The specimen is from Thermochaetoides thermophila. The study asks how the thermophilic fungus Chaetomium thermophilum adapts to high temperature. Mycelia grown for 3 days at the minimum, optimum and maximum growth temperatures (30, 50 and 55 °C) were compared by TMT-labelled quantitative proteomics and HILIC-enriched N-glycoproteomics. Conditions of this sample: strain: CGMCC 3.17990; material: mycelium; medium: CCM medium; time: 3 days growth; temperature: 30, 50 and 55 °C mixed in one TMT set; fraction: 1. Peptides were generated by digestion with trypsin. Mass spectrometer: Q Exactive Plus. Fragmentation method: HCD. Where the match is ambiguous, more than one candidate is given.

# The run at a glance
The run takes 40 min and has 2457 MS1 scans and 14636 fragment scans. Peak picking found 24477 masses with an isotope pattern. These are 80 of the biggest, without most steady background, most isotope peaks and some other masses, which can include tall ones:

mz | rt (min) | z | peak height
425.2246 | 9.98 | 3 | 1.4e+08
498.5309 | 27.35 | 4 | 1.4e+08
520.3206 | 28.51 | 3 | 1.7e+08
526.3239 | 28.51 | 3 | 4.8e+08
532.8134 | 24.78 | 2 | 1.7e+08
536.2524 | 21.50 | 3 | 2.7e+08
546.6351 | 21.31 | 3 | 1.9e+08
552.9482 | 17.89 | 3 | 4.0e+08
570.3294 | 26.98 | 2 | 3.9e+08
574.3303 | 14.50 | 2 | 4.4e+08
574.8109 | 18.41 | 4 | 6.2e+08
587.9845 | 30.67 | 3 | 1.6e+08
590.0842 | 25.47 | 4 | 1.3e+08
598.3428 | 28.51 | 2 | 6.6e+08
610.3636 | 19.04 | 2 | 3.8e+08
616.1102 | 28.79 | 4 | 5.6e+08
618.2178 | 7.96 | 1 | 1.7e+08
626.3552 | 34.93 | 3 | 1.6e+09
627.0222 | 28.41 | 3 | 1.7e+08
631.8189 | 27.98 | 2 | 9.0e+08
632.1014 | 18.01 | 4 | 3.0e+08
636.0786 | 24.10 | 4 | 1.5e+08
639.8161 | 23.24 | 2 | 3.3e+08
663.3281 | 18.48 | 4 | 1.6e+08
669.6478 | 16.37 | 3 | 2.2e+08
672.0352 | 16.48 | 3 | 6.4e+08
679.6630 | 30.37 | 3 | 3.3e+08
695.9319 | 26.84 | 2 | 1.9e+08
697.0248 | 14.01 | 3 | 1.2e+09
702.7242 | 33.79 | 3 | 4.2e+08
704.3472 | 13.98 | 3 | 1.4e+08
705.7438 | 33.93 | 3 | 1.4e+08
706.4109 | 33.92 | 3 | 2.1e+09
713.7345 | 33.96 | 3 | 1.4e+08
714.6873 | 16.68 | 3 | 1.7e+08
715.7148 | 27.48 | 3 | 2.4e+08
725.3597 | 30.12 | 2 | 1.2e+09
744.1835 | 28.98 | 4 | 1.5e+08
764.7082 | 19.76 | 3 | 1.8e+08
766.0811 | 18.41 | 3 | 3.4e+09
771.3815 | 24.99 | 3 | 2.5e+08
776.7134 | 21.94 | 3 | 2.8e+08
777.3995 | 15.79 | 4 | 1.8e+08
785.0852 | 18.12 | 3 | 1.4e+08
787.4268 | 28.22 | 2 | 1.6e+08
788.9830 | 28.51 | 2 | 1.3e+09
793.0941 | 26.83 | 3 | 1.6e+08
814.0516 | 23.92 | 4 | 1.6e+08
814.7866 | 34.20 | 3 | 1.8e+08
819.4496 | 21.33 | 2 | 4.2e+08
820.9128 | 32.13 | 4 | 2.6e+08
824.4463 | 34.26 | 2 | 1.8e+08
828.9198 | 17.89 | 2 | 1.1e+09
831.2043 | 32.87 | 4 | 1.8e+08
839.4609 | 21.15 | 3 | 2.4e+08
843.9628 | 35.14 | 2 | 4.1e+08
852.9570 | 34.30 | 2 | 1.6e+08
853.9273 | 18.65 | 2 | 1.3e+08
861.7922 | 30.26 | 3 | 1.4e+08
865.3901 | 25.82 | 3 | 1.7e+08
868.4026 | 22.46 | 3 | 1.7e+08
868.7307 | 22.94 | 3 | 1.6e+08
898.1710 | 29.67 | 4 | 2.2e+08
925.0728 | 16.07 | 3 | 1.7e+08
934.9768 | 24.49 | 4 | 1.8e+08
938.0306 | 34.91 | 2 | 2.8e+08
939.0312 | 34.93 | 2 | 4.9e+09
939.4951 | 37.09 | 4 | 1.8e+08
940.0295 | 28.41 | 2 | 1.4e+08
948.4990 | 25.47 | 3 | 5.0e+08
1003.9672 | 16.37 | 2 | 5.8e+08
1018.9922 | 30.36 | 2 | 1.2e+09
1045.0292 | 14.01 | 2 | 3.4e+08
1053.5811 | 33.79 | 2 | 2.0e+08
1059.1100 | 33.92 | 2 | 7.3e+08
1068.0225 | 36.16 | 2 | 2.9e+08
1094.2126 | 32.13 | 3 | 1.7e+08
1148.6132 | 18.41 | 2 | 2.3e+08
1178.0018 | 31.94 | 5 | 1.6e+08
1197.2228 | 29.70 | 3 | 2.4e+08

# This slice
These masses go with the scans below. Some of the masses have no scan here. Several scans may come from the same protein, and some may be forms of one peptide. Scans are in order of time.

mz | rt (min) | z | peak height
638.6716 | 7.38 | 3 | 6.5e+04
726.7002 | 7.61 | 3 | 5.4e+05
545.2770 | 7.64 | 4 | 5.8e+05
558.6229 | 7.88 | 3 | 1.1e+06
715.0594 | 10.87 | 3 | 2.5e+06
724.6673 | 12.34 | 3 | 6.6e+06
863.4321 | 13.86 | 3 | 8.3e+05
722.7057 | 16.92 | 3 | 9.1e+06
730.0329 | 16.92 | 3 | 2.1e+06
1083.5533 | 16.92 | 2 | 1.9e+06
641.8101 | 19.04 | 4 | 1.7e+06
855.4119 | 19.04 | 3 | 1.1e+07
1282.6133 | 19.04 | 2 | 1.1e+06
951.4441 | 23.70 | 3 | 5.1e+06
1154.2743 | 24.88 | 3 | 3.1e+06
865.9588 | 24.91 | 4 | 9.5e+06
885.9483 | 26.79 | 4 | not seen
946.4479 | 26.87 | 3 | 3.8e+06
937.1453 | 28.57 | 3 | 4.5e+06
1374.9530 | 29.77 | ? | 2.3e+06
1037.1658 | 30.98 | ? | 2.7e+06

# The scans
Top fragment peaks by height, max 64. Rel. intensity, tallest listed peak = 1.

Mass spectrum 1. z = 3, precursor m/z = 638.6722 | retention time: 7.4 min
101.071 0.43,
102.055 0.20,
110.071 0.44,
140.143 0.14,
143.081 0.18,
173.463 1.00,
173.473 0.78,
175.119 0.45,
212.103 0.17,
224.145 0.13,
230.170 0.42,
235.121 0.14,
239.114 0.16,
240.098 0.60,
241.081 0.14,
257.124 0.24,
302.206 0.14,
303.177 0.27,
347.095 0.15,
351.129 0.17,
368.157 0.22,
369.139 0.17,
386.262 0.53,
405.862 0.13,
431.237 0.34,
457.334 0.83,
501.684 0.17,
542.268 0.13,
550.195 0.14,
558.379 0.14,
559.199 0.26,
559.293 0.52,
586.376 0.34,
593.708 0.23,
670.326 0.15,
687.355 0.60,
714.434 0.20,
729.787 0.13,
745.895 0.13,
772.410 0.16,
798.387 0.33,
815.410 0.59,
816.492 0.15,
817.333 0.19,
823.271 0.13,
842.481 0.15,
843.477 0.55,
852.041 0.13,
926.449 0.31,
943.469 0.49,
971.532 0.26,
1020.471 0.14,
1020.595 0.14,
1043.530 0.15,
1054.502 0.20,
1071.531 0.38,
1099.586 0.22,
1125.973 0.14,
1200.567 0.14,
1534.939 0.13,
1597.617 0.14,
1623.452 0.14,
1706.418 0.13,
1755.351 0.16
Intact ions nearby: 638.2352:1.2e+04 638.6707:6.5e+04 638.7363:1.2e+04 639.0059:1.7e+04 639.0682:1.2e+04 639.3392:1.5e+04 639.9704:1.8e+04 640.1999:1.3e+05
Shortlist:
1. VK[+229.1629]EQEQQQQQQQR (confidence 0.99)
Protein: Sacsin/Nov domain-containing protein (CTHT_0067550, G0SGU0, Chaetomium thermophilum)
Fragment assignments: {"457.334": "b2", "687.355": "y5", "815.410": "y6", "843.477": "b5", "559.293": "y4", "943.469": "y7", "175.119": "y1", "101.071": "Q immonium", "230.170": "intact tag", "1071.531": "y8", "586.376": "b3", "431.237": "y3", "798.387": "y6-NH3", "926.449": "y7-NH3", "303.177": "y2", "971.532": "b6", "257.124": "internal QQ", "1099.586": "b7", "102.055": "E immonium", "714.434": "b4", "1054.502": "y8-NH3", "670.326": "y5-NH3", "1200.567": "y9", "558.379": "a3", "542.268": "y4-NH3"}

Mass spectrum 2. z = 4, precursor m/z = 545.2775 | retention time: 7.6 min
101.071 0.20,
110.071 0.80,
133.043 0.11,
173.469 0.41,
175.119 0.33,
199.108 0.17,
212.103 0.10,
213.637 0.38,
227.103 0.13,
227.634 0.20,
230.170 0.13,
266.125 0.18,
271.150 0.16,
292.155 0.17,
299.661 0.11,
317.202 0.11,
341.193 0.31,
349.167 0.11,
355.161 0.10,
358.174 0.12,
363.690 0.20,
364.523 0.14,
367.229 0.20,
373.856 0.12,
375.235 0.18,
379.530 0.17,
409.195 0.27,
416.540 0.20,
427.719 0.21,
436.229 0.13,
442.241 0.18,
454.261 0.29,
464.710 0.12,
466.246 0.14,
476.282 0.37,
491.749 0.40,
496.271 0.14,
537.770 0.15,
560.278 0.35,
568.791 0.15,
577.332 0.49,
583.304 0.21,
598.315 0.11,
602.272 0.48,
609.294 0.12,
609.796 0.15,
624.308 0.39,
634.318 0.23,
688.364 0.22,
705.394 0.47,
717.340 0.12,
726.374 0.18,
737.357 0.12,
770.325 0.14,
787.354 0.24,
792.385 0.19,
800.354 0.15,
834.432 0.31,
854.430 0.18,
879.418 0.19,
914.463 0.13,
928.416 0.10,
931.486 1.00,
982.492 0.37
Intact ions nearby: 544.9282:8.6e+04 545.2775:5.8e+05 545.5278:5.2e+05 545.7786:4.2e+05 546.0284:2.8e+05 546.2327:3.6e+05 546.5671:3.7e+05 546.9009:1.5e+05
Shortlist:
1. [+229.1629]-SHSGQQQHQPEQTTTVR (confidence 0.99)
Protein: Sacsin/Nov domain-containing protein (CTHT_0067550, G0SGU0, Chaetomium thermophilum)
Fragment assignments: {"931.486": "y8", "110.071": "H immonium", "577.332": "y5", "705.394": "y6", "491.749": "b7++", "624.308": "b9++", "982.492": "b7", "476.282": "y4", "560.278": "b8++", "175.119": "y1", "834.432": "y7", "454.261": "b2", "688.364": "y6-NH3", "427.719": "b6++", "227.634": "b2++", "416.540": "b9+++", "363.690": "b5++", "101.071": "Q immonium", "792.385": "b12-H2O++", "854.430": "b6", "726.374": "b5", "375.235": "y3", "266.125": "internal QH", "199.108": "internal PE-CO", "271.150": "b3++", "466.246": "y8++", "914.463": "y8-NH3", "230.170": "intact tag", "227.103": "internal PE", "737.357": "b11++", "373.856": "b8+++", "299.661": "b4++", "317.202": "b1", "598.315": "b4", "355.161": "internal QPE"}

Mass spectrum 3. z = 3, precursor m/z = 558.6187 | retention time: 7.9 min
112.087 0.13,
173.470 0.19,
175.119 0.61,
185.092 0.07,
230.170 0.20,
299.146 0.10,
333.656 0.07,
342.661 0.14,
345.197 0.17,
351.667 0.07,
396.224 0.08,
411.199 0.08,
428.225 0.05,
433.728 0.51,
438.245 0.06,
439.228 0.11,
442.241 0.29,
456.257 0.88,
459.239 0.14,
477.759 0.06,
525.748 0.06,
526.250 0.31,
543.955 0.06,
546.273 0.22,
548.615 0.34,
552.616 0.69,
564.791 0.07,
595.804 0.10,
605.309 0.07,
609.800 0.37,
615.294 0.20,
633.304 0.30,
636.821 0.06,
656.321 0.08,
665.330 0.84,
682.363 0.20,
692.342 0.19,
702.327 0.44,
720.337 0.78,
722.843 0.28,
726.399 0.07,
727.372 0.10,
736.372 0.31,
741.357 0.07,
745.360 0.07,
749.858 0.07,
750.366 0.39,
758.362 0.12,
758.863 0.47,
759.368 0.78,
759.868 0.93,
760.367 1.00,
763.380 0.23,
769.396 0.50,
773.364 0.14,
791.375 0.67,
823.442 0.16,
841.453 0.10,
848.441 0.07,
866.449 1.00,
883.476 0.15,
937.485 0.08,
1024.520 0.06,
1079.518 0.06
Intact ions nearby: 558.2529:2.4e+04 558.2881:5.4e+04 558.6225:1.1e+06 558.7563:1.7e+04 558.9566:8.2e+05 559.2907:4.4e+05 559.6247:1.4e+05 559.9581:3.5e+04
Shortlist:
1. [+229.1629]-DGGSSSAPSSRPPSR (confidence 0.99)
Protein: NAD-independent histone deacetylase-like protein (CTHT_0024130, G0S5A6, Chaetomium thermophilum)
Fragment assignments: {"866.449": "y8-NH3", "456.257": "y4", "665.330": "y14++", "720.337": "b6", "552.616": "prec-H2O+++", "791.375": "b7", "175.119": "y1", "433.728": "y8-NH3++", "769.396": "y7-NH3", "702.327": "b6-H2O", "750.366": "b14++", "609.800": "b11++", "633.304": "b5", "442.241": "y8++", "763.380": "a7", "546.273": "b4", "682.363": "y6-NH3", "230.170": "intact tag", "615.294": "b5-H2O", "692.342": "a6", "345.197": "b1", "883.476": "y8", "773.364": "b7-H2O", "459.239": "b3", "112.087": "R-NH3 immonium", "439.228": "y4-NH3", "656.321": "y14-H2O++", "937.485": "y9-NH3", "605.309": "a5", "741.357": "b14-H2O++", "185.092": "internal PS", "564.791": "y11++", "477.759": "y9++", "636.821": "y13++", "438.245": "y4-H2O", "1024.520": "y10-NH3", "428.225": "internal PSSR"}

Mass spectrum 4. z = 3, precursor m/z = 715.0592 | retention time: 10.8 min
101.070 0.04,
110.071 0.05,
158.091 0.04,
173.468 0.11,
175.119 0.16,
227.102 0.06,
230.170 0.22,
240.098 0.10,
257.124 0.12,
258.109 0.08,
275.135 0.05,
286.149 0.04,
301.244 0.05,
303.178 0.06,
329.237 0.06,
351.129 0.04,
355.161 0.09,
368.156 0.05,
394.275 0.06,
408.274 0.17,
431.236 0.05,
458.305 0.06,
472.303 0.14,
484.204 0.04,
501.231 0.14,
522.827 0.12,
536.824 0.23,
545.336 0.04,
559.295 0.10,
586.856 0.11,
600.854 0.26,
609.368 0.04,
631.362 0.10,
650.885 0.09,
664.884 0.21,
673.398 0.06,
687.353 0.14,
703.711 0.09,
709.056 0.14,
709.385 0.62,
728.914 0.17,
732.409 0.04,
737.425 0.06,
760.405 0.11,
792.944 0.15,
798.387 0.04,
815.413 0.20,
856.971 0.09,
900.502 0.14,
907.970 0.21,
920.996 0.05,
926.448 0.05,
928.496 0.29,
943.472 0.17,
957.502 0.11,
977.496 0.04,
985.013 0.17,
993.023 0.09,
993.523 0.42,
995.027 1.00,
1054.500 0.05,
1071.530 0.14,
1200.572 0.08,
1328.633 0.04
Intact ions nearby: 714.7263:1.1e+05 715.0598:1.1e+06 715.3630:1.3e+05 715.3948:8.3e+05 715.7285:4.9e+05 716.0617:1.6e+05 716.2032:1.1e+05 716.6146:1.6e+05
Relative to scan 1, the neutral mass is about 229.16 Da heavier. Recurring here: scan 1's y2, y3, y4, y5, y6, y7, y8 and y9.
Shortlist:
1. [+229.1629]-VK[+229.1629]EQEQQQQQQQR (confidence 0.99)
Protein: Sacsin/Nov domain-containing protein (CTHT_0067550, G0SGU0, Chaetomium thermophilum)
Fragment assignments: {"709.385": "prec-NH3+++", "600.854": "b6++", "536.824": "b5++", "230.170": "intact tag", "907.970": "y12++", "664.884": "b7++", "815.413": "y6", "408.274": "b3++", "943.472": "y7", "728.914": "b8++", "175.119": "y1", "792.944": "b9++", "709.056": "prec-H2O+++", "1071.530": "y8", "472.303": "b4++", "687.353": "y5", "257.124": "internal QQ", "240.098": "internal EQ-H2O", "559.295": "y4", "856.971": "b10++", "258.109": "internal EQ", "1200.572": "y9", "329.237": "b1", "303.178": "y2", "301.244": "a1", "431.236": "y3", "920.996": "b11++", "1054.500": "y8-NH3", "926.448": "y7-NH3", "798.387": "y6-NH3", "286.149": "y2-NH3", "1328.633": "y10", "101.070": "Q immonium", "158.091": "y1-NH3"}

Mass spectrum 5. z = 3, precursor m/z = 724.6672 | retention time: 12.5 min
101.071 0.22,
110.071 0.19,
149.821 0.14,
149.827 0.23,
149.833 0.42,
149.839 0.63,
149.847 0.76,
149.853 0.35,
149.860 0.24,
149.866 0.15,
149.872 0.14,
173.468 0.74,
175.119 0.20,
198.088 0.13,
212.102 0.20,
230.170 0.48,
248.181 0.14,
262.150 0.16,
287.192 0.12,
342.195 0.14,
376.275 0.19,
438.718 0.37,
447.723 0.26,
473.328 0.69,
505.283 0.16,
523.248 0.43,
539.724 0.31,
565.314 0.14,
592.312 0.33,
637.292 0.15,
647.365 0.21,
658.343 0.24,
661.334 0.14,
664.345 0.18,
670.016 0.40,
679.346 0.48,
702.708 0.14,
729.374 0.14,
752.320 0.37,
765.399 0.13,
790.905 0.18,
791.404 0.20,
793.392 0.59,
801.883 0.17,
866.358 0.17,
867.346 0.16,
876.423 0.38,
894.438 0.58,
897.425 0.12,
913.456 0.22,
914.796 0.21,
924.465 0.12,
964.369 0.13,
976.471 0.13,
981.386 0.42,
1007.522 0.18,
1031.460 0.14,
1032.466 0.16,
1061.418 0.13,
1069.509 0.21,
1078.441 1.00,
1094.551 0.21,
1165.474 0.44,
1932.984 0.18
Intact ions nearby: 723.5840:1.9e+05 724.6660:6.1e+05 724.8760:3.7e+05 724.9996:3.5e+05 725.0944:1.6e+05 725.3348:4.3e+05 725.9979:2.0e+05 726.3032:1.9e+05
Shortlist:
1. [+229.1629]-STSSSNTLSPNDN[+0.9840]NSSSSR (confidence 0.80)
2. [+229.1629]-STSSSNTLSPNDNN[+0.9840]SSSSR (confidence 0.20)
The site of the modification is ambiguous.
Protein: RING-type E3 ubiquitin transferase (CTHT_0029990, G0S8I3, Chaetomium thermophilum)
Fragment assignments (best match): {"1078.441": "y10", "793.392": "b6", "894.438": "b7", "230.170": "intact tag", "679.346": "b5", "1165.474": "y11", "523.248": "y5", "981.386": "y9", "876.423": "b7-H2O", "752.320": "y7", "592.312": "b4", "539.724": "y10++", "1094.551": "b9", "175.119": "y1", "1007.522": "b8", "262.150": "y2", "505.283": "b3", "867.346": "y8", "637.292": "y6", "661.334": "b5-H2O", "1061.418": "y10-NH3", "765.399": "a6", "964.369": "y9-NH3"}

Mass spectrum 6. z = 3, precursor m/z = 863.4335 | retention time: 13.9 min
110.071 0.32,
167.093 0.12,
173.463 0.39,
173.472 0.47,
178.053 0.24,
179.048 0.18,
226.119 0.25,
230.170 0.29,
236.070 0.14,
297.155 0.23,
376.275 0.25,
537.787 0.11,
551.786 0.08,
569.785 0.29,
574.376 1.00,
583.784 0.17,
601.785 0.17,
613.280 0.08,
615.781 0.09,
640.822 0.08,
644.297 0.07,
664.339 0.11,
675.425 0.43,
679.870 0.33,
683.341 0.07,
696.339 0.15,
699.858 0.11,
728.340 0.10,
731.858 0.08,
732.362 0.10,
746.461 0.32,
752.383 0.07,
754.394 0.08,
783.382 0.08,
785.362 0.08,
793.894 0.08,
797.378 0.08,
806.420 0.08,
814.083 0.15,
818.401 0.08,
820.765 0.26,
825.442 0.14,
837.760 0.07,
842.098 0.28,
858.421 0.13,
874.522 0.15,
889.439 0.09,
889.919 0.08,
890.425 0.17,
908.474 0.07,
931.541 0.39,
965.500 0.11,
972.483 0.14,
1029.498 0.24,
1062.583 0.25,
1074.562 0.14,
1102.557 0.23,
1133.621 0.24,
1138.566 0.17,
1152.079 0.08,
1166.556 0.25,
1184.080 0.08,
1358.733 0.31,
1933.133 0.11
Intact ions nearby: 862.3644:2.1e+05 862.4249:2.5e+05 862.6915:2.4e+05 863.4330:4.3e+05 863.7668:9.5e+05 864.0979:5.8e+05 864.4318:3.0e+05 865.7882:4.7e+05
Shortlist:
1. [+229.1629]-M[+15.9949]QQQGAM[+15.9949]GHPQAMGQATPTK[+229.1629] (confidence 0.99)
Protein: ARID domain-containing protein (CTHT_0020070, G0S385, Chaetomium thermophilum)
Fragment assignments: {"574.376": "y3", "675.425": "y4", "931.541": "y7", "679.870": "y11++", "110.071": "H immonium", "746.461": "y5", "1358.733": "y11", "230.170": "intact tag", "842.098": "prec-CH4SO+++", "1166.556": "b9-CH4SO", "1062.583": "y8", "376.275": "y1", "1029.498": "b8-CH4SO", "1133.621": "y9", "297.155": "internal PQA", "874.522": "y6", "972.483": "b7-CH4SO", "825.442": "b6-CH4SO", "728.340": "b11++", "889.439": "b6", "615.781": "b9++", "613.280": "internal PQAMGQ", "818.401": "b5"}

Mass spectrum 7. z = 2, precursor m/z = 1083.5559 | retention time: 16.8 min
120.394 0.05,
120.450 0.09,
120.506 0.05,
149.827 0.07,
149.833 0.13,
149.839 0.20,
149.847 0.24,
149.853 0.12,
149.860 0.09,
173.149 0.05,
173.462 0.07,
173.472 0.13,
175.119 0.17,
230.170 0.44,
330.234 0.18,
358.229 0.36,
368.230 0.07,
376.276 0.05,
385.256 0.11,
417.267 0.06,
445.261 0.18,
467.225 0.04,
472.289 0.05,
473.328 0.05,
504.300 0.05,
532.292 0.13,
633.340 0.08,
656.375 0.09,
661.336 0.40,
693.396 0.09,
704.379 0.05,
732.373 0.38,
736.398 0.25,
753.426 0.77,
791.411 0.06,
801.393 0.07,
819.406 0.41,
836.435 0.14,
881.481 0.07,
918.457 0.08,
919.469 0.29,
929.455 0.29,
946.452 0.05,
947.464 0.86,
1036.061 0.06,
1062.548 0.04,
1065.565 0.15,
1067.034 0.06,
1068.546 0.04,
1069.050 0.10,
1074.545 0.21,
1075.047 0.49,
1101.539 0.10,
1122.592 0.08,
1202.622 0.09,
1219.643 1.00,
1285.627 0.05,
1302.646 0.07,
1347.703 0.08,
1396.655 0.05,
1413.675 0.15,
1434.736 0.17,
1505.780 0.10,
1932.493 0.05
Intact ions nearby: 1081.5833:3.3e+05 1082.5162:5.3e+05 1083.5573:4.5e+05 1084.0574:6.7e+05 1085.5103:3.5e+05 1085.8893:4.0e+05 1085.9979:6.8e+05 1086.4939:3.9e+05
Shortlist:
1. [+229.1629]-QSSEASQPGPSQPPSSPLR (confidence 0.99)
Protein: DNA replication licensing factor MCM4 (CTHT_0057150, G0SCG6, Chaetomium thermophilum)
Fragment assignments: {"1219.643": "y12", "947.464": "b7", "753.426": "y7", "1075.047": "prec-NH3++", "230.170": "intact tag", "819.406": "b6", "661.336": "b4", "732.373": "b5", "358.229": "b1", "929.455": "b7-H2O", "919.469": "a7", "736.398": "y7-NH3", "1074.545": "prec-H2O++", "445.261": "b2", "330.234": "a1", "175.119": "y1", "1434.736": "y14", "1065.565": "y10", "1413.675": "b12", "532.292": "b3", "385.256": "y3", "1505.780": "y15", "1101.539": "b9", "1202.622": "y12-NH3", "656.375": "y6", "1122.592": "y11", "633.340": "a4", "1347.703": "y13", "368.230": "y3-NH3", "801.393": "b6-H2O", "881.481": "y8", "417.267": "a2", "791.411": "a6", "1396.655": "b12-NH3", "472.289": "y4", "1285.627": "b11", "704.379": "a5", "504.300": "a3", "467.225": "internal PGPSQ"}

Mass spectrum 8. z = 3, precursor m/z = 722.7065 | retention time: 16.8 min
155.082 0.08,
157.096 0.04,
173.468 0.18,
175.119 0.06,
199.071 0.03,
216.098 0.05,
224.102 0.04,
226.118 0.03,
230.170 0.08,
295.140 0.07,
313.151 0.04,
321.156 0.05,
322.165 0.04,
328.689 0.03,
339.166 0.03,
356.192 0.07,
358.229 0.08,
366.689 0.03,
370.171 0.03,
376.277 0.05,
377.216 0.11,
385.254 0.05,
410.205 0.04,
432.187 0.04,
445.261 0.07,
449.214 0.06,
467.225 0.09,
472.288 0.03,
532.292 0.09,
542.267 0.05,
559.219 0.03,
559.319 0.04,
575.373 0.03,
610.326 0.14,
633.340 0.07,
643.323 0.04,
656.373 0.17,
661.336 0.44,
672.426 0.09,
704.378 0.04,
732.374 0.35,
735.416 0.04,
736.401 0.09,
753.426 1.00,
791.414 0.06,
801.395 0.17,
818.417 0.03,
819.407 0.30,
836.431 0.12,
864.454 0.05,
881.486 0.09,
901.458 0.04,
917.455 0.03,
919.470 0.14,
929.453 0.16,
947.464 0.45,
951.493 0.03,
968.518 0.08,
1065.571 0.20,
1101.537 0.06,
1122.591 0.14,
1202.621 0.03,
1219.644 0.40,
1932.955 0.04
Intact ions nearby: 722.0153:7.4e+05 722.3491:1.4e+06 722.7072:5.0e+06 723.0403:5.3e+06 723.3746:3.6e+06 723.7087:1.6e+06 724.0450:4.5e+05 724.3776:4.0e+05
The same neutral mass as scan 7, at another charge and at about the same time. Recurring here: that scan's y3, y4, y6, y7, y8, y10, y11 and y12.
Shortlist:
1. [+229.1629]-QSSEASQPGPSQPPSSPLR (confidence 0.99)
Protein: DNA replication licensing factor MCM4 (CTHT_0057150, G0SCG6, Chaetomium thermophilum)
Fragment assignments: {"753.426": "y7", "947.464": "b7", "661.336": "b4", "1219.644": "y12", "732.374": "b5", "819.407": "b6", "1065.571": "y10", "656.373": "y6", "801.395": "b6-H2O", "929.453": "b7-H2O", "1122.591": "y11", "919.470": "a7", "610.326": "y12++", "377.216": "y7++", "467.225": "internal PGPSQ", "736.401": "y7-NH3", "881.486": "y8", "532.292": "b3", "968.518": "y9", "230.170": "intact tag", "155.082": "internal PG", "358.229": "b1", "445.261": "b2", "295.140": "internal SQP-H2O", "633.340": "a4", "1101.537": "b9", "791.414": "a6", "175.119": "y1", "216.098": "internal SQ", "864.454": "y8-NH3", "385.254": "y3", "313.151": "internal SQP", "559.319": "y5", "704.378": "a5", "735.416": "y7-H2O", "410.205": "internal PSQP", "643.323": "b4-H2O", "1202.621": "y12-NH3", "328.689": "y6++", "951.493": "y9-NH3", "226.118": "internal QP", "472.288": "y4", "339.166": "internal PGPS", "370.171": "internal SQPG"}

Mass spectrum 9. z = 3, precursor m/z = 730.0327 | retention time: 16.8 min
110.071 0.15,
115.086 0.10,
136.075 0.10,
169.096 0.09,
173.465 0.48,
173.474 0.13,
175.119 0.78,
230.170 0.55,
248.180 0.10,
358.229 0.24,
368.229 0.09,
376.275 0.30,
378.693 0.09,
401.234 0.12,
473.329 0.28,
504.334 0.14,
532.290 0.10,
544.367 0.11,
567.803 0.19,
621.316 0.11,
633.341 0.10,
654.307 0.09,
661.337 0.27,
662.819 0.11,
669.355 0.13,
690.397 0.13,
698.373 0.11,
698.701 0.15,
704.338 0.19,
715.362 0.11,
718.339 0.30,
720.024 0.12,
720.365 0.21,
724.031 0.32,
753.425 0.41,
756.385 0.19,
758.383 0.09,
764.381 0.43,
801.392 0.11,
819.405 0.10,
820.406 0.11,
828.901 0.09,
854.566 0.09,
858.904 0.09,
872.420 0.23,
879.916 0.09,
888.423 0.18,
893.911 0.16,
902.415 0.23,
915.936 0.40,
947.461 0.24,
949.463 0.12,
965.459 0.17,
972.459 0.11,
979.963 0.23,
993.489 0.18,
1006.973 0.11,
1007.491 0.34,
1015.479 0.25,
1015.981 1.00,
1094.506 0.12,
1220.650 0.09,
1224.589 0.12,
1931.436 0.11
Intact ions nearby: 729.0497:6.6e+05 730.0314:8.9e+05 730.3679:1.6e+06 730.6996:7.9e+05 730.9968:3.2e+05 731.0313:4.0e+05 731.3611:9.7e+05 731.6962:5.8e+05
Shortlist: no reliable match

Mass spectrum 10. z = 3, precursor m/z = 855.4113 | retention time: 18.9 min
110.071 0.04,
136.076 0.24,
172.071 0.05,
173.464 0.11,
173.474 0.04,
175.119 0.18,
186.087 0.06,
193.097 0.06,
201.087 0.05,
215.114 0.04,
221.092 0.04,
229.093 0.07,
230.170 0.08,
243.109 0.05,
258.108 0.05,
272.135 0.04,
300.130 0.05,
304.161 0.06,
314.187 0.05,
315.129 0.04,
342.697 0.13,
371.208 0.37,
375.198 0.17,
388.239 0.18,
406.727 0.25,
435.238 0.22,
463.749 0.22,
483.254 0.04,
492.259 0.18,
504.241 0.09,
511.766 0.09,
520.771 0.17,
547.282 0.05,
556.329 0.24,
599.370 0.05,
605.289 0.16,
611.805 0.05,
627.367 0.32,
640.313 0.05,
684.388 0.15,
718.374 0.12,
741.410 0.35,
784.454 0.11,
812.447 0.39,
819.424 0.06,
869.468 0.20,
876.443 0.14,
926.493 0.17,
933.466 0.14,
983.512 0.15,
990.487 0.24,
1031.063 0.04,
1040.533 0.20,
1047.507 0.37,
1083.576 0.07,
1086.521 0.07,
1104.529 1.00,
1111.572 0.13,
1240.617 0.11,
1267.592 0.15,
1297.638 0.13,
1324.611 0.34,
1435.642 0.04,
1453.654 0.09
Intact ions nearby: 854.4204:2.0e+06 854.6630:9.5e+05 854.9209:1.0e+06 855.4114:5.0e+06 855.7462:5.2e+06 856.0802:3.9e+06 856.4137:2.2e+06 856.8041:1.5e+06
Shortlist:
1. [+229.1629]-GTPAAGGAGGGGAEGYGGGGGTLTEAER (confidence 0.99)
Protein: Putative chromatin structure-remodeling complex protein (CTHT_0030980, G0S475, Chaetomium thermophilum)
Fragment assignments: {"1104.529": "y12", "812.447": "b8", "1047.507": "y11", "741.410": "b7", "1324.611": "y14", "627.367": "b5", "136.076": "Y immonium", "990.487": "y10", "556.329": "b4", "1040.533": "b12", "869.468": "b9", "175.119": "y1", "388.239": "b2", "375.198": "y3", "926.493": "b10", "605.289": "y5", "983.512": "b11", "684.388": "b6", "1267.592": "y13", "933.466": "y9", "876.443": "y8", "1111.572": "b13", "1297.638": "b15", "718.374": "y6", "784.454": "a8", "1240.617": "b14", "1453.654": "y15", "504.241": "y4", "230.170": "intact tag", "1083.576": "a13", "229.093": "internal GGGG", "1086.521": "y12-H2O", "819.424": "y7", "193.097": "internal GY-CO", "304.161": "y2", "186.087": "internal AGG", "599.370": "a5", "258.108": "internal GAE", "243.109": "internal GGAG", "201.087": "internal AE", "172.071": "internal GGG", "1435.642": "y15-H2O", "315.129": "internal GGAE", "221.092": "internal GY"}

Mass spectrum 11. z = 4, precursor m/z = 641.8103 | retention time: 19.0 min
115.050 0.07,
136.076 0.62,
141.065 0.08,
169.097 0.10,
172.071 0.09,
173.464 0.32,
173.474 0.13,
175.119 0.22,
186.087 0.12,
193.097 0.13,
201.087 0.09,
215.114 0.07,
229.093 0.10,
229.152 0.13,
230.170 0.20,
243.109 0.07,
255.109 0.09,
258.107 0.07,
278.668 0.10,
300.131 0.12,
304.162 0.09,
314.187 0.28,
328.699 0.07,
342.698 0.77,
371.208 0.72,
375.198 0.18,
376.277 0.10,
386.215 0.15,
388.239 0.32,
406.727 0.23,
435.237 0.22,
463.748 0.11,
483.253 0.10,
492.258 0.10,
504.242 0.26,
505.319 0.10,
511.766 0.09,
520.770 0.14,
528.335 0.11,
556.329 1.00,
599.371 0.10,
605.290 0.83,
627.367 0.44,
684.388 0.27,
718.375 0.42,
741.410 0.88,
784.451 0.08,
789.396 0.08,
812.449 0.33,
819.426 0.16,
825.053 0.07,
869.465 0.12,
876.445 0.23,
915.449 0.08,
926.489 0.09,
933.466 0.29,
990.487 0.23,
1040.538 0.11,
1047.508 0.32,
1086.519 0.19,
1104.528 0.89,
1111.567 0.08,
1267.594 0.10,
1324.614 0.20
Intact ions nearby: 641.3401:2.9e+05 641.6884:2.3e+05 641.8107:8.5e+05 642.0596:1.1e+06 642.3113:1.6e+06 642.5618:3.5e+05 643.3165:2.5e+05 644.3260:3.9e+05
Same neutral mass as scan 10, at another charge and at about the same time. The peaks in common include scan 10's y7, y8, y9, y10, y11, y12, y13 and y14.
Shortlist:
1. [+229.1629]-GTPAAGGAGGGGAEGYGGGGGTLTEAER (confidence 0.99)
Protein: Putative chromatin structure-remodeling complex protein (CTHT_0030980, G0S475, Chaetomium thermophilum)
Fragment assignments: {"556.329": "b4", "1104.528": "y12", "741.410": "b7", "605.290": "y5", "136.076": "Y immonium", "627.367": "b5", "718.375": "y6", "812.449": "b8", "388.239": "b2", "1047.508": "y11", "933.466": "y9", "684.388": "b6", "504.242": "y4", "876.445": "y8", "990.487": "y10", "175.119": "y1", "1324.614": "y14", "230.170": "intact tag", "1086.519": "y12-H2O", "375.198": "y3", "819.426": "y7", "869.465": "b9", "186.087": "internal AGG", "1040.538": "b12", "528.335": "a4", "1267.594": "y13", "169.097": "internal PA", "229.093": "internal GGGG", "599.371": "a5", "201.087": "internal AE", "304.162": "y2", "926.489": "b10", "172.071": "internal GGG", "784.451": "a8", "1111.567": "b13", "915.449": "y9-H2O", "243.109": "internal GGAG", "115.050": "internal GG", "258.107": "internal GAE"}

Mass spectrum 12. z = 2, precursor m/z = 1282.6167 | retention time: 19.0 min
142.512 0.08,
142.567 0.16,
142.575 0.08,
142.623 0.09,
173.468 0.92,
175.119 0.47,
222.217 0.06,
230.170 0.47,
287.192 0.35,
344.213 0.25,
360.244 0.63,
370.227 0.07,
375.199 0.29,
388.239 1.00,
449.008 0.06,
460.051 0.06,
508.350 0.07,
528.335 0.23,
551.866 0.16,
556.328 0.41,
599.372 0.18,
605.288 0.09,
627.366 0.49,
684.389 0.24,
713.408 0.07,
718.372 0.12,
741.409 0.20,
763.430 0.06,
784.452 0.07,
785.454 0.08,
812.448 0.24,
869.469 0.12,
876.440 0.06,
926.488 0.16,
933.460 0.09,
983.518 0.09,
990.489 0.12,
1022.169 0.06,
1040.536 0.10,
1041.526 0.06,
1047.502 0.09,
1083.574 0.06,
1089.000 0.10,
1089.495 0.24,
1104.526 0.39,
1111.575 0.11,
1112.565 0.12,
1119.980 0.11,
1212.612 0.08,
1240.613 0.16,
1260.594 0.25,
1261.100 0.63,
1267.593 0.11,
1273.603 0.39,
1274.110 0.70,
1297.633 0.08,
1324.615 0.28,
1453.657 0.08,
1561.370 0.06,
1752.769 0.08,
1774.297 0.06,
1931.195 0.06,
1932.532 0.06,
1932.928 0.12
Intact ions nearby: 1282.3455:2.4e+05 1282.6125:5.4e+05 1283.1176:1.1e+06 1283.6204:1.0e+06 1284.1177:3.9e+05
Same neutral mass as scan 11, in a different charge state and at about the same time. Shared peaks include scan 11's y6, y8, y9, y10, y11, y12, y13 and y14.
Shortlist:
1. [+229.1629]-GTPAAGGAGGGGAEGYGGGGGTLTEAER (confidence 0.99)
Protein: Putative chromatin structure-remodeling complex protein (CTHT_0030980, G0S475, Chaetomium thermophilum)
Fragment assignments: {"388.239": "b2", "1274.110": "prec-NH3++", "360.244": "a2", "627.366": "b5", "230.170": "intact tag", "175.119": "y1", "556.328": "b4", "1104.526": "y12", "1273.603": "prec-H2O++", "287.192": "b1", "375.199": "y3", "1324.615": "y14", "812.448": "b8", "684.389": "b6", "1089.495": "y26++ isotope", "528.335": "a4", "741.409": "b7", "599.372": "a5", "1240.613": "b14", "926.488": "b10", "990.489": "y10", "869.469": "b9", "718.372": "y6", "1111.575": "b13", "1267.593": "y13", "1040.536": "b12", "1089.000": "y26++", "605.288": "y5", "933.460": "y9", "983.518": "b11", "1047.502": "y11", "1752.769": "y20", "1212.612": "a14", "1453.657": "y15", "1297.633": "b15", "784.452": "a8", "370.227": "b2-H2O", "1083.574": "a13", "876.440": "y8"}

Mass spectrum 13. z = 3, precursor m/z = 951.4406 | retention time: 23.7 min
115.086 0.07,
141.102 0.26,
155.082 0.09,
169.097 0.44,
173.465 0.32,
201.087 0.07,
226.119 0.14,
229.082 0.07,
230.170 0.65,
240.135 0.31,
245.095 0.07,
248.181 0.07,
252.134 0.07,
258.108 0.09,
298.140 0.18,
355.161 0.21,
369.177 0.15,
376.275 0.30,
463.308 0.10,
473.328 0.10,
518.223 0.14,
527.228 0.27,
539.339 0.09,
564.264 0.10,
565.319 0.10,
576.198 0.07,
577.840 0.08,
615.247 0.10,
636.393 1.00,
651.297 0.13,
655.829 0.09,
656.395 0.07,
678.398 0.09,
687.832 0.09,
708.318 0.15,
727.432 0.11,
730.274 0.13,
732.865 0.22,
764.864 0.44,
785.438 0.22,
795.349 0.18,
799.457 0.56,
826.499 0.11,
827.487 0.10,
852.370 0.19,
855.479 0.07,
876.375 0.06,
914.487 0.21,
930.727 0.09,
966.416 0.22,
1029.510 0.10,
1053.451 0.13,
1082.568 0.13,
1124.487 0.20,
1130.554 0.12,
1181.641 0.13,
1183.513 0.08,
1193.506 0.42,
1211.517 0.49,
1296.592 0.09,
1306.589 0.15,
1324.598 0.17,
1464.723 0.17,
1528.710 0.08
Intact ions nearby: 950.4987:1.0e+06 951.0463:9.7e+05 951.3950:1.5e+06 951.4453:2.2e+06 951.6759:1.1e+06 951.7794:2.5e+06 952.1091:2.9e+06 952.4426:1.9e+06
Shortlist:
1. [+229.1629]-C[+57.0215]SSSGSGNSASIPGPM[+15.9949]TDDYPYK[+229.1629] (confidence 0.99)
Protein: N-acetylmuramoyl-L-alanine amidase (CTHT_0004320, G0RZV3, Chaetomium thermophilum)
Fragment assignments: {"636.393": "y3", "230.170": "intact tag", "799.457": "y4", "1211.517": "b11", "764.864": "y11++", "1193.506": "b11-H2O", "376.275": "y1", "732.865": "y11-CH4SO++", "966.416": "b8", "914.487": "y5", "1124.487": "b10", "852.370": "b7", "795.349": "b6", "1464.723": "y11-CH4SO", "1324.598": "b12", "1306.589": "b12-H2O", "708.318": "b5", "651.297": "b4", "1053.451": "b9", "1130.554": "y7", "1029.510": "y6", "564.264": "b3", "615.247": "internal PGPM[+15.9949]TD", "539.339": "y2", "155.082": "internal PG", "655.829": "y9-CH4SO++", "687.832": "y9++", "1528.710": "y11", "576.198": "internal PM[+15.9949]TDD", "245.095": "internal PM[+15.9949]", "252.134": "internal PGP"}

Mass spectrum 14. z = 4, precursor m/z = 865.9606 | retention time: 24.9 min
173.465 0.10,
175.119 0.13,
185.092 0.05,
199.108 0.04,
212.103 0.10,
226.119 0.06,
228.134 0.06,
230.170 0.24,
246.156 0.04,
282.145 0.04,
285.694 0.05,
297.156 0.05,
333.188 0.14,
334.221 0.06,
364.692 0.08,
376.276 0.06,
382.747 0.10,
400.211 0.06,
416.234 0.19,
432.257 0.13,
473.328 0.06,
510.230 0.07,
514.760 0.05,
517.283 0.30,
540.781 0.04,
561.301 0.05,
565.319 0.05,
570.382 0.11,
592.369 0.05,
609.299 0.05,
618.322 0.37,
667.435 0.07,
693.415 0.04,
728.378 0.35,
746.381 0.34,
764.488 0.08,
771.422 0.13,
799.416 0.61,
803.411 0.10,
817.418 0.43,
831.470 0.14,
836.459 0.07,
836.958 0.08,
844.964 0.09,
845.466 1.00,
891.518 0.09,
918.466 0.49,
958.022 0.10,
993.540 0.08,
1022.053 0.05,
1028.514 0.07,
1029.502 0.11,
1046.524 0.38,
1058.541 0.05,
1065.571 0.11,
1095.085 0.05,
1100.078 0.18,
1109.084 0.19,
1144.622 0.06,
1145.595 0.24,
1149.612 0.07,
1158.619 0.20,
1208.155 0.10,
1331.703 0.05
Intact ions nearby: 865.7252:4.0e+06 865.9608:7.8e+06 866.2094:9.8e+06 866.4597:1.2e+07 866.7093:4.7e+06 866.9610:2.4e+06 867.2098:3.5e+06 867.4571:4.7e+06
Shortlist:
1. [+229.1629]-ADTPNAPTTSFK[+229.1629]PGAAGSSVVQTAQGEVSAR (confidence 0.99)
Protein: Putative chromatin structure-remodeling complex protein (CTHT_0030980, G0S475, Chaetomium thermophilum)
Fragment assignments: {"845.466": "b12++", "799.416": "b6", "918.466": "y9", "817.418": "y8", "1046.524": "y10", "618.322": "y6", "728.378": "b5", "746.381": "y7", "517.283": "b3", "230.170": "intact tag", "1145.595": "y11", "1158.619": "b20++", "1109.084": "b19++", "416.234": "b2", "1100.078": "b19-H2O++", "333.188": "y3", "771.422": "a6", "175.119": "y1", "432.257": "y4", "1065.571": "b18++", "1029.502": "y10-NH3", "1208.155": "b21++", "958.022": "b15++", "212.103": "internal PN", "891.518": "internal PTTSFK[+229.1629]", "836.958": "b12-NH3++", "364.692": "y7-H2O++", "993.540": "b16++", "1028.514": "y10-H2O", "836.459": "b12-H2O++", "1149.612": "b20-H2O++", "228.134": "internal VQ", "400.211": "y8-H2O++", "226.119": "internal PGA", "561.301": "y5", "514.760": "y10-H2O++", "297.156": "internal PGAA", "1331.703": "y13", "1022.053": "b17++", "592.369": "internal SFK[+229.1629]", "693.415": "internal TSFK[+229.1629]", "246.156": "y2", "199.108": "internal TP"}

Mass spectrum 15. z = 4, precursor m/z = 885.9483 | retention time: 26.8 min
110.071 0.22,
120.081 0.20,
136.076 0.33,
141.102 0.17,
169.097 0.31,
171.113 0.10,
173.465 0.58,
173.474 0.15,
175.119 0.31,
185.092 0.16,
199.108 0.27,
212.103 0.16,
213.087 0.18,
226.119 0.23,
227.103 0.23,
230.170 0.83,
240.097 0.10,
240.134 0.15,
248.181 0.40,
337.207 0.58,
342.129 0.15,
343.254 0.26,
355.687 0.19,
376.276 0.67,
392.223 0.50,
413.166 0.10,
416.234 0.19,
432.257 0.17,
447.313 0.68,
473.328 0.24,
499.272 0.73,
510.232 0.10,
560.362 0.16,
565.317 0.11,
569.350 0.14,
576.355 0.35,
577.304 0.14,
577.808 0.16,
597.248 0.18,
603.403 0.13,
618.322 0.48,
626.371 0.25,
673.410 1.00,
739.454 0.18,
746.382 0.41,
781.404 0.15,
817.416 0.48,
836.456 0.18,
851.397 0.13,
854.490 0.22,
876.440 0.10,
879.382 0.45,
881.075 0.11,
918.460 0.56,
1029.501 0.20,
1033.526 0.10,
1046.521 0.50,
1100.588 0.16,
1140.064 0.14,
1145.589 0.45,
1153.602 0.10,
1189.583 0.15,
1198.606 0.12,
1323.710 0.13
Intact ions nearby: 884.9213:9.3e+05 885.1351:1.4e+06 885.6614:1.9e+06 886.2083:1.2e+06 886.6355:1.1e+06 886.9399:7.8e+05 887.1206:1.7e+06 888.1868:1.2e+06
Compared with scan 14, this peptide measures about 79.95 Da heavier. Recurring here: scan 14's y1, y4, y6, y7, y8, y9, y10 and y11. Shifted by that mass, divided by the ion's charge: scan 14's b3 to 597.248, b6 to 879.382, b16++ to 1033.526, b20++ to 1198.606.
Shortlist:
1. [+229.1629]-ADT[+79.9663]PNAPTTSFK[+229.1629]PGAAGSSVVQTAQGEVSAR (confidence 0.90)
Protein: Putative chromatin structure-remodeling complex protein (CTHT_0030980, G0S475, Chaetomium thermophilum)
Fragment assignments: {"230.170": "intact tag", "499.272": "b3-H3PO4", "918.460": "y9", "1046.521": "y10", "618.322": "y6", "817.416": "y8", "1145.589": "y11", "879.382": "b6", "746.382": "y7", "175.119": "y1", "226.119": "internal PGA", "120.081": "F immonium", "1029.501": "y10-NH3", "416.234": "b2", "836.456": "b12-H3PO4++", "597.248": "b3", "432.257": "y4", "781.404": "b6-H3PO4", "1189.583": "b20-H2O++", "1140.064": "b19-H2O++", "1198.606": "b20++", "876.440": "b12-H2O++", "1033.526": "b16++"}

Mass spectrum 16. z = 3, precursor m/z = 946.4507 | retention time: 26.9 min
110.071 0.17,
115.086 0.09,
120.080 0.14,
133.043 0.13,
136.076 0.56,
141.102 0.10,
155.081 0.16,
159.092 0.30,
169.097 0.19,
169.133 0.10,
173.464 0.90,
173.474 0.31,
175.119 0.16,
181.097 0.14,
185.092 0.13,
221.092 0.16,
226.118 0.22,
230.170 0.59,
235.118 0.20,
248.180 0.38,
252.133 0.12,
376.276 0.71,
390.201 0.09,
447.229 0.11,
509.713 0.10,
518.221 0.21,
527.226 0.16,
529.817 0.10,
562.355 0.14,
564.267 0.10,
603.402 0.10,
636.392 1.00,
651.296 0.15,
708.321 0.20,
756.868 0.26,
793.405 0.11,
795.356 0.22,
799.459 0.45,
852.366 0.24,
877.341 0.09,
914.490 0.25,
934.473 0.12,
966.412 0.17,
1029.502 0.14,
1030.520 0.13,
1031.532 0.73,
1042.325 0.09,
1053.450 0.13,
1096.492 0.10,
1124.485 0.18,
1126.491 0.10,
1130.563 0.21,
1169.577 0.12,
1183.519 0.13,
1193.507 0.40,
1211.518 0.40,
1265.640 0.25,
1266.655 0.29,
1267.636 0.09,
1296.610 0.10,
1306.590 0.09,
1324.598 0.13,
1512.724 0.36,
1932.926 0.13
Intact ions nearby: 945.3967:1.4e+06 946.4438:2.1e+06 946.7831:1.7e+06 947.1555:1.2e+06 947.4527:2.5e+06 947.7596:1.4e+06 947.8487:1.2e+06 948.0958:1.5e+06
Shortlist:
1. [+229.1629]-C[+57.0215]SSSGSGNSASIPGPMTDDYPYK[+229.1629] picked at isotope +1 (confidence 0.99)
Protein: N-acetylmuramoyl-L-alanine amidase (CTHT_0004320, G0RZV3, Chaetomium thermophilum)
Fragment assignments: {"636.392": "y3", "376.276": "y1", "230.170": "intact tag", "136.076": "Y immonium", "799.459": "y4", "1211.518": "b11", "1193.507": "b11-H2O", "1512.724": "y11", "756.868": "y11++", "914.490": "y5", "852.366": "b7", "795.356": "b6", "1130.563": "y7", "708.321": "b5", "1124.485": "b10", "966.412": "b8", "155.081": "internal PG", "651.296": "b4", "1029.502": "y6", "133.043": "C(cam) immonium", "1053.450": "b9", "1183.519": "a11", "1324.598": "b12", "252.133": "internal PGP", "1296.610": "a12", "564.267": "b3", "1096.492": "a10", "1306.590": "b12-H2O", "390.201": "b1"}

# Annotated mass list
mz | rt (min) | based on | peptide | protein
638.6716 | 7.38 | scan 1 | VK[+229.1629]EQEQQQQQQQR | Sacsin/Nov domain-containing protein (G0SGU0)
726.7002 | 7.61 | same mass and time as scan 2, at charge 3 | [+229.1629]-SHSGQQQHQPEQTTTVR | Sacsin/Nov domain-containing protein (G0SGU0)
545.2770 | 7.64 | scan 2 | [+229.1629]-SHSGQQQHQPEQTTTVR | Sacsin/Nov domain-containing protein (G0SGU0)
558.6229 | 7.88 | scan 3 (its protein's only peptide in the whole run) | [+229.1629]-DGGSSSAPSSRPPSR | NAD-independent histone deacetylase-like protein (G0S5A6) (rests on one peptide)
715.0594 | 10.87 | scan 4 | [+229.1629]-VK[+229.1629]EQEQQQQQQQR | Sacsin/Nov domain-containing protein (G0SGU0)
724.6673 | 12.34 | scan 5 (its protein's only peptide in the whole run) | [+229.1629]-STSSSNTLSPNDN[+0.9840]NSSSSR (site uncertain) | RING-type E3 ubiquitin transferase (G0S8I3) (rests on one peptide)
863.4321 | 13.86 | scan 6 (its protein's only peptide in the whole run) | [+229.1629]-M[+15.9949]QQQGAM[+15.9949]GHPQAMGQATPTK[+229.1629] | ARID domain-containing protein (G0S385) (rests on one peptide)
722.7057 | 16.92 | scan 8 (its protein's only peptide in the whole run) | [+229.1629]-QSSEASQPGPSQPPSSPLR | DNA replication licensing factor MCM4 (G0SCG6) (rests on one peptide)
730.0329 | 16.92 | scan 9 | unknown | -
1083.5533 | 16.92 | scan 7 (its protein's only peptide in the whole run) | [+229.1629]-QSSEASQPGPSQPPSSPLR | DNA replication licensing factor MCM4 (G0SCG6) (rests on one peptide)
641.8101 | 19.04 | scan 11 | [+229.1629]-GTPAAGGAGGGGAEGYGGGGGTLTEAER | Putative chromatin structure-remodeling complex protein (G0S475)
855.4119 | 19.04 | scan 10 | [+229.1629]-GTPAAGGAGGGGAEGYGGGGGTLTEAER | Putative chromatin structure-remodeling complex protein (G0S475)
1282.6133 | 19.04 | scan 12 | [+229.1629]-GTPAAGGAGGGGAEGYGGGGGTLTEAER | Putative chromatin structure-remodeling complex protein (G0S475)
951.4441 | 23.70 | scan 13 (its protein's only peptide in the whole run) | [+229.1629]-C[+57.0215]SSSGSGNSASIPGPM[+15.9949]TDDYPYK[+229.1629] | N-acetylmuramoyl-L-alanine amidase (G0RZV3) (rests on one peptide)
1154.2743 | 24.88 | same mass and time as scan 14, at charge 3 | [+229.1629]-ADTPNAPTTSFK[+229.1629]PGAAGSSVVQTAQGEVSAR | Putative chromatin structure-remodeling complex protein (G0S475)
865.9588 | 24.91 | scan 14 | [+229.1629]-ADTPNAPTTSFK[+229.1629]PGAAGSSVVQTAQGEVSAR | Putative chromatin structure-remodeling complex protein (G0S475)
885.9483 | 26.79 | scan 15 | [+229.1629]-ADT[+79.9663]PNAPTTSFK[+229.1629]PGAAGSSVVQTAQGEVSAR | Putative chromatin structure-remodeling complex protein (G0S475)
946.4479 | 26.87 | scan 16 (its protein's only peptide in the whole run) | [+229.1629]-C[+57.0215]SSSGSGNSASIPGPMTDDYPYK[+229.1629] picked at isotope +1 | N-acetylmuramoyl-L-alanine amidase (G0RZV3) (rests on one peptide)
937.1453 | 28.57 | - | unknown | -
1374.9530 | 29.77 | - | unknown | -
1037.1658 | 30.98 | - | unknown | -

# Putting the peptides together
- Scans 1, 2 and 4: 2 peptides of Sacsin/Nov domain-containing protein (CTHT_0067550, G0SGU0, Chaetomium thermophilum). These scans cover residues 1443-1455 and 1488-1504 of its 1805 residues.
- Scans 10, 11, 12, 14 and 15: 2 peptides of Putative chromatin structure-remodeling complex protein (CTHT_0030980, G0S475, Chaetomium thermophilum). These scans cover residues 265-295 and 515-542 of its 599 residues.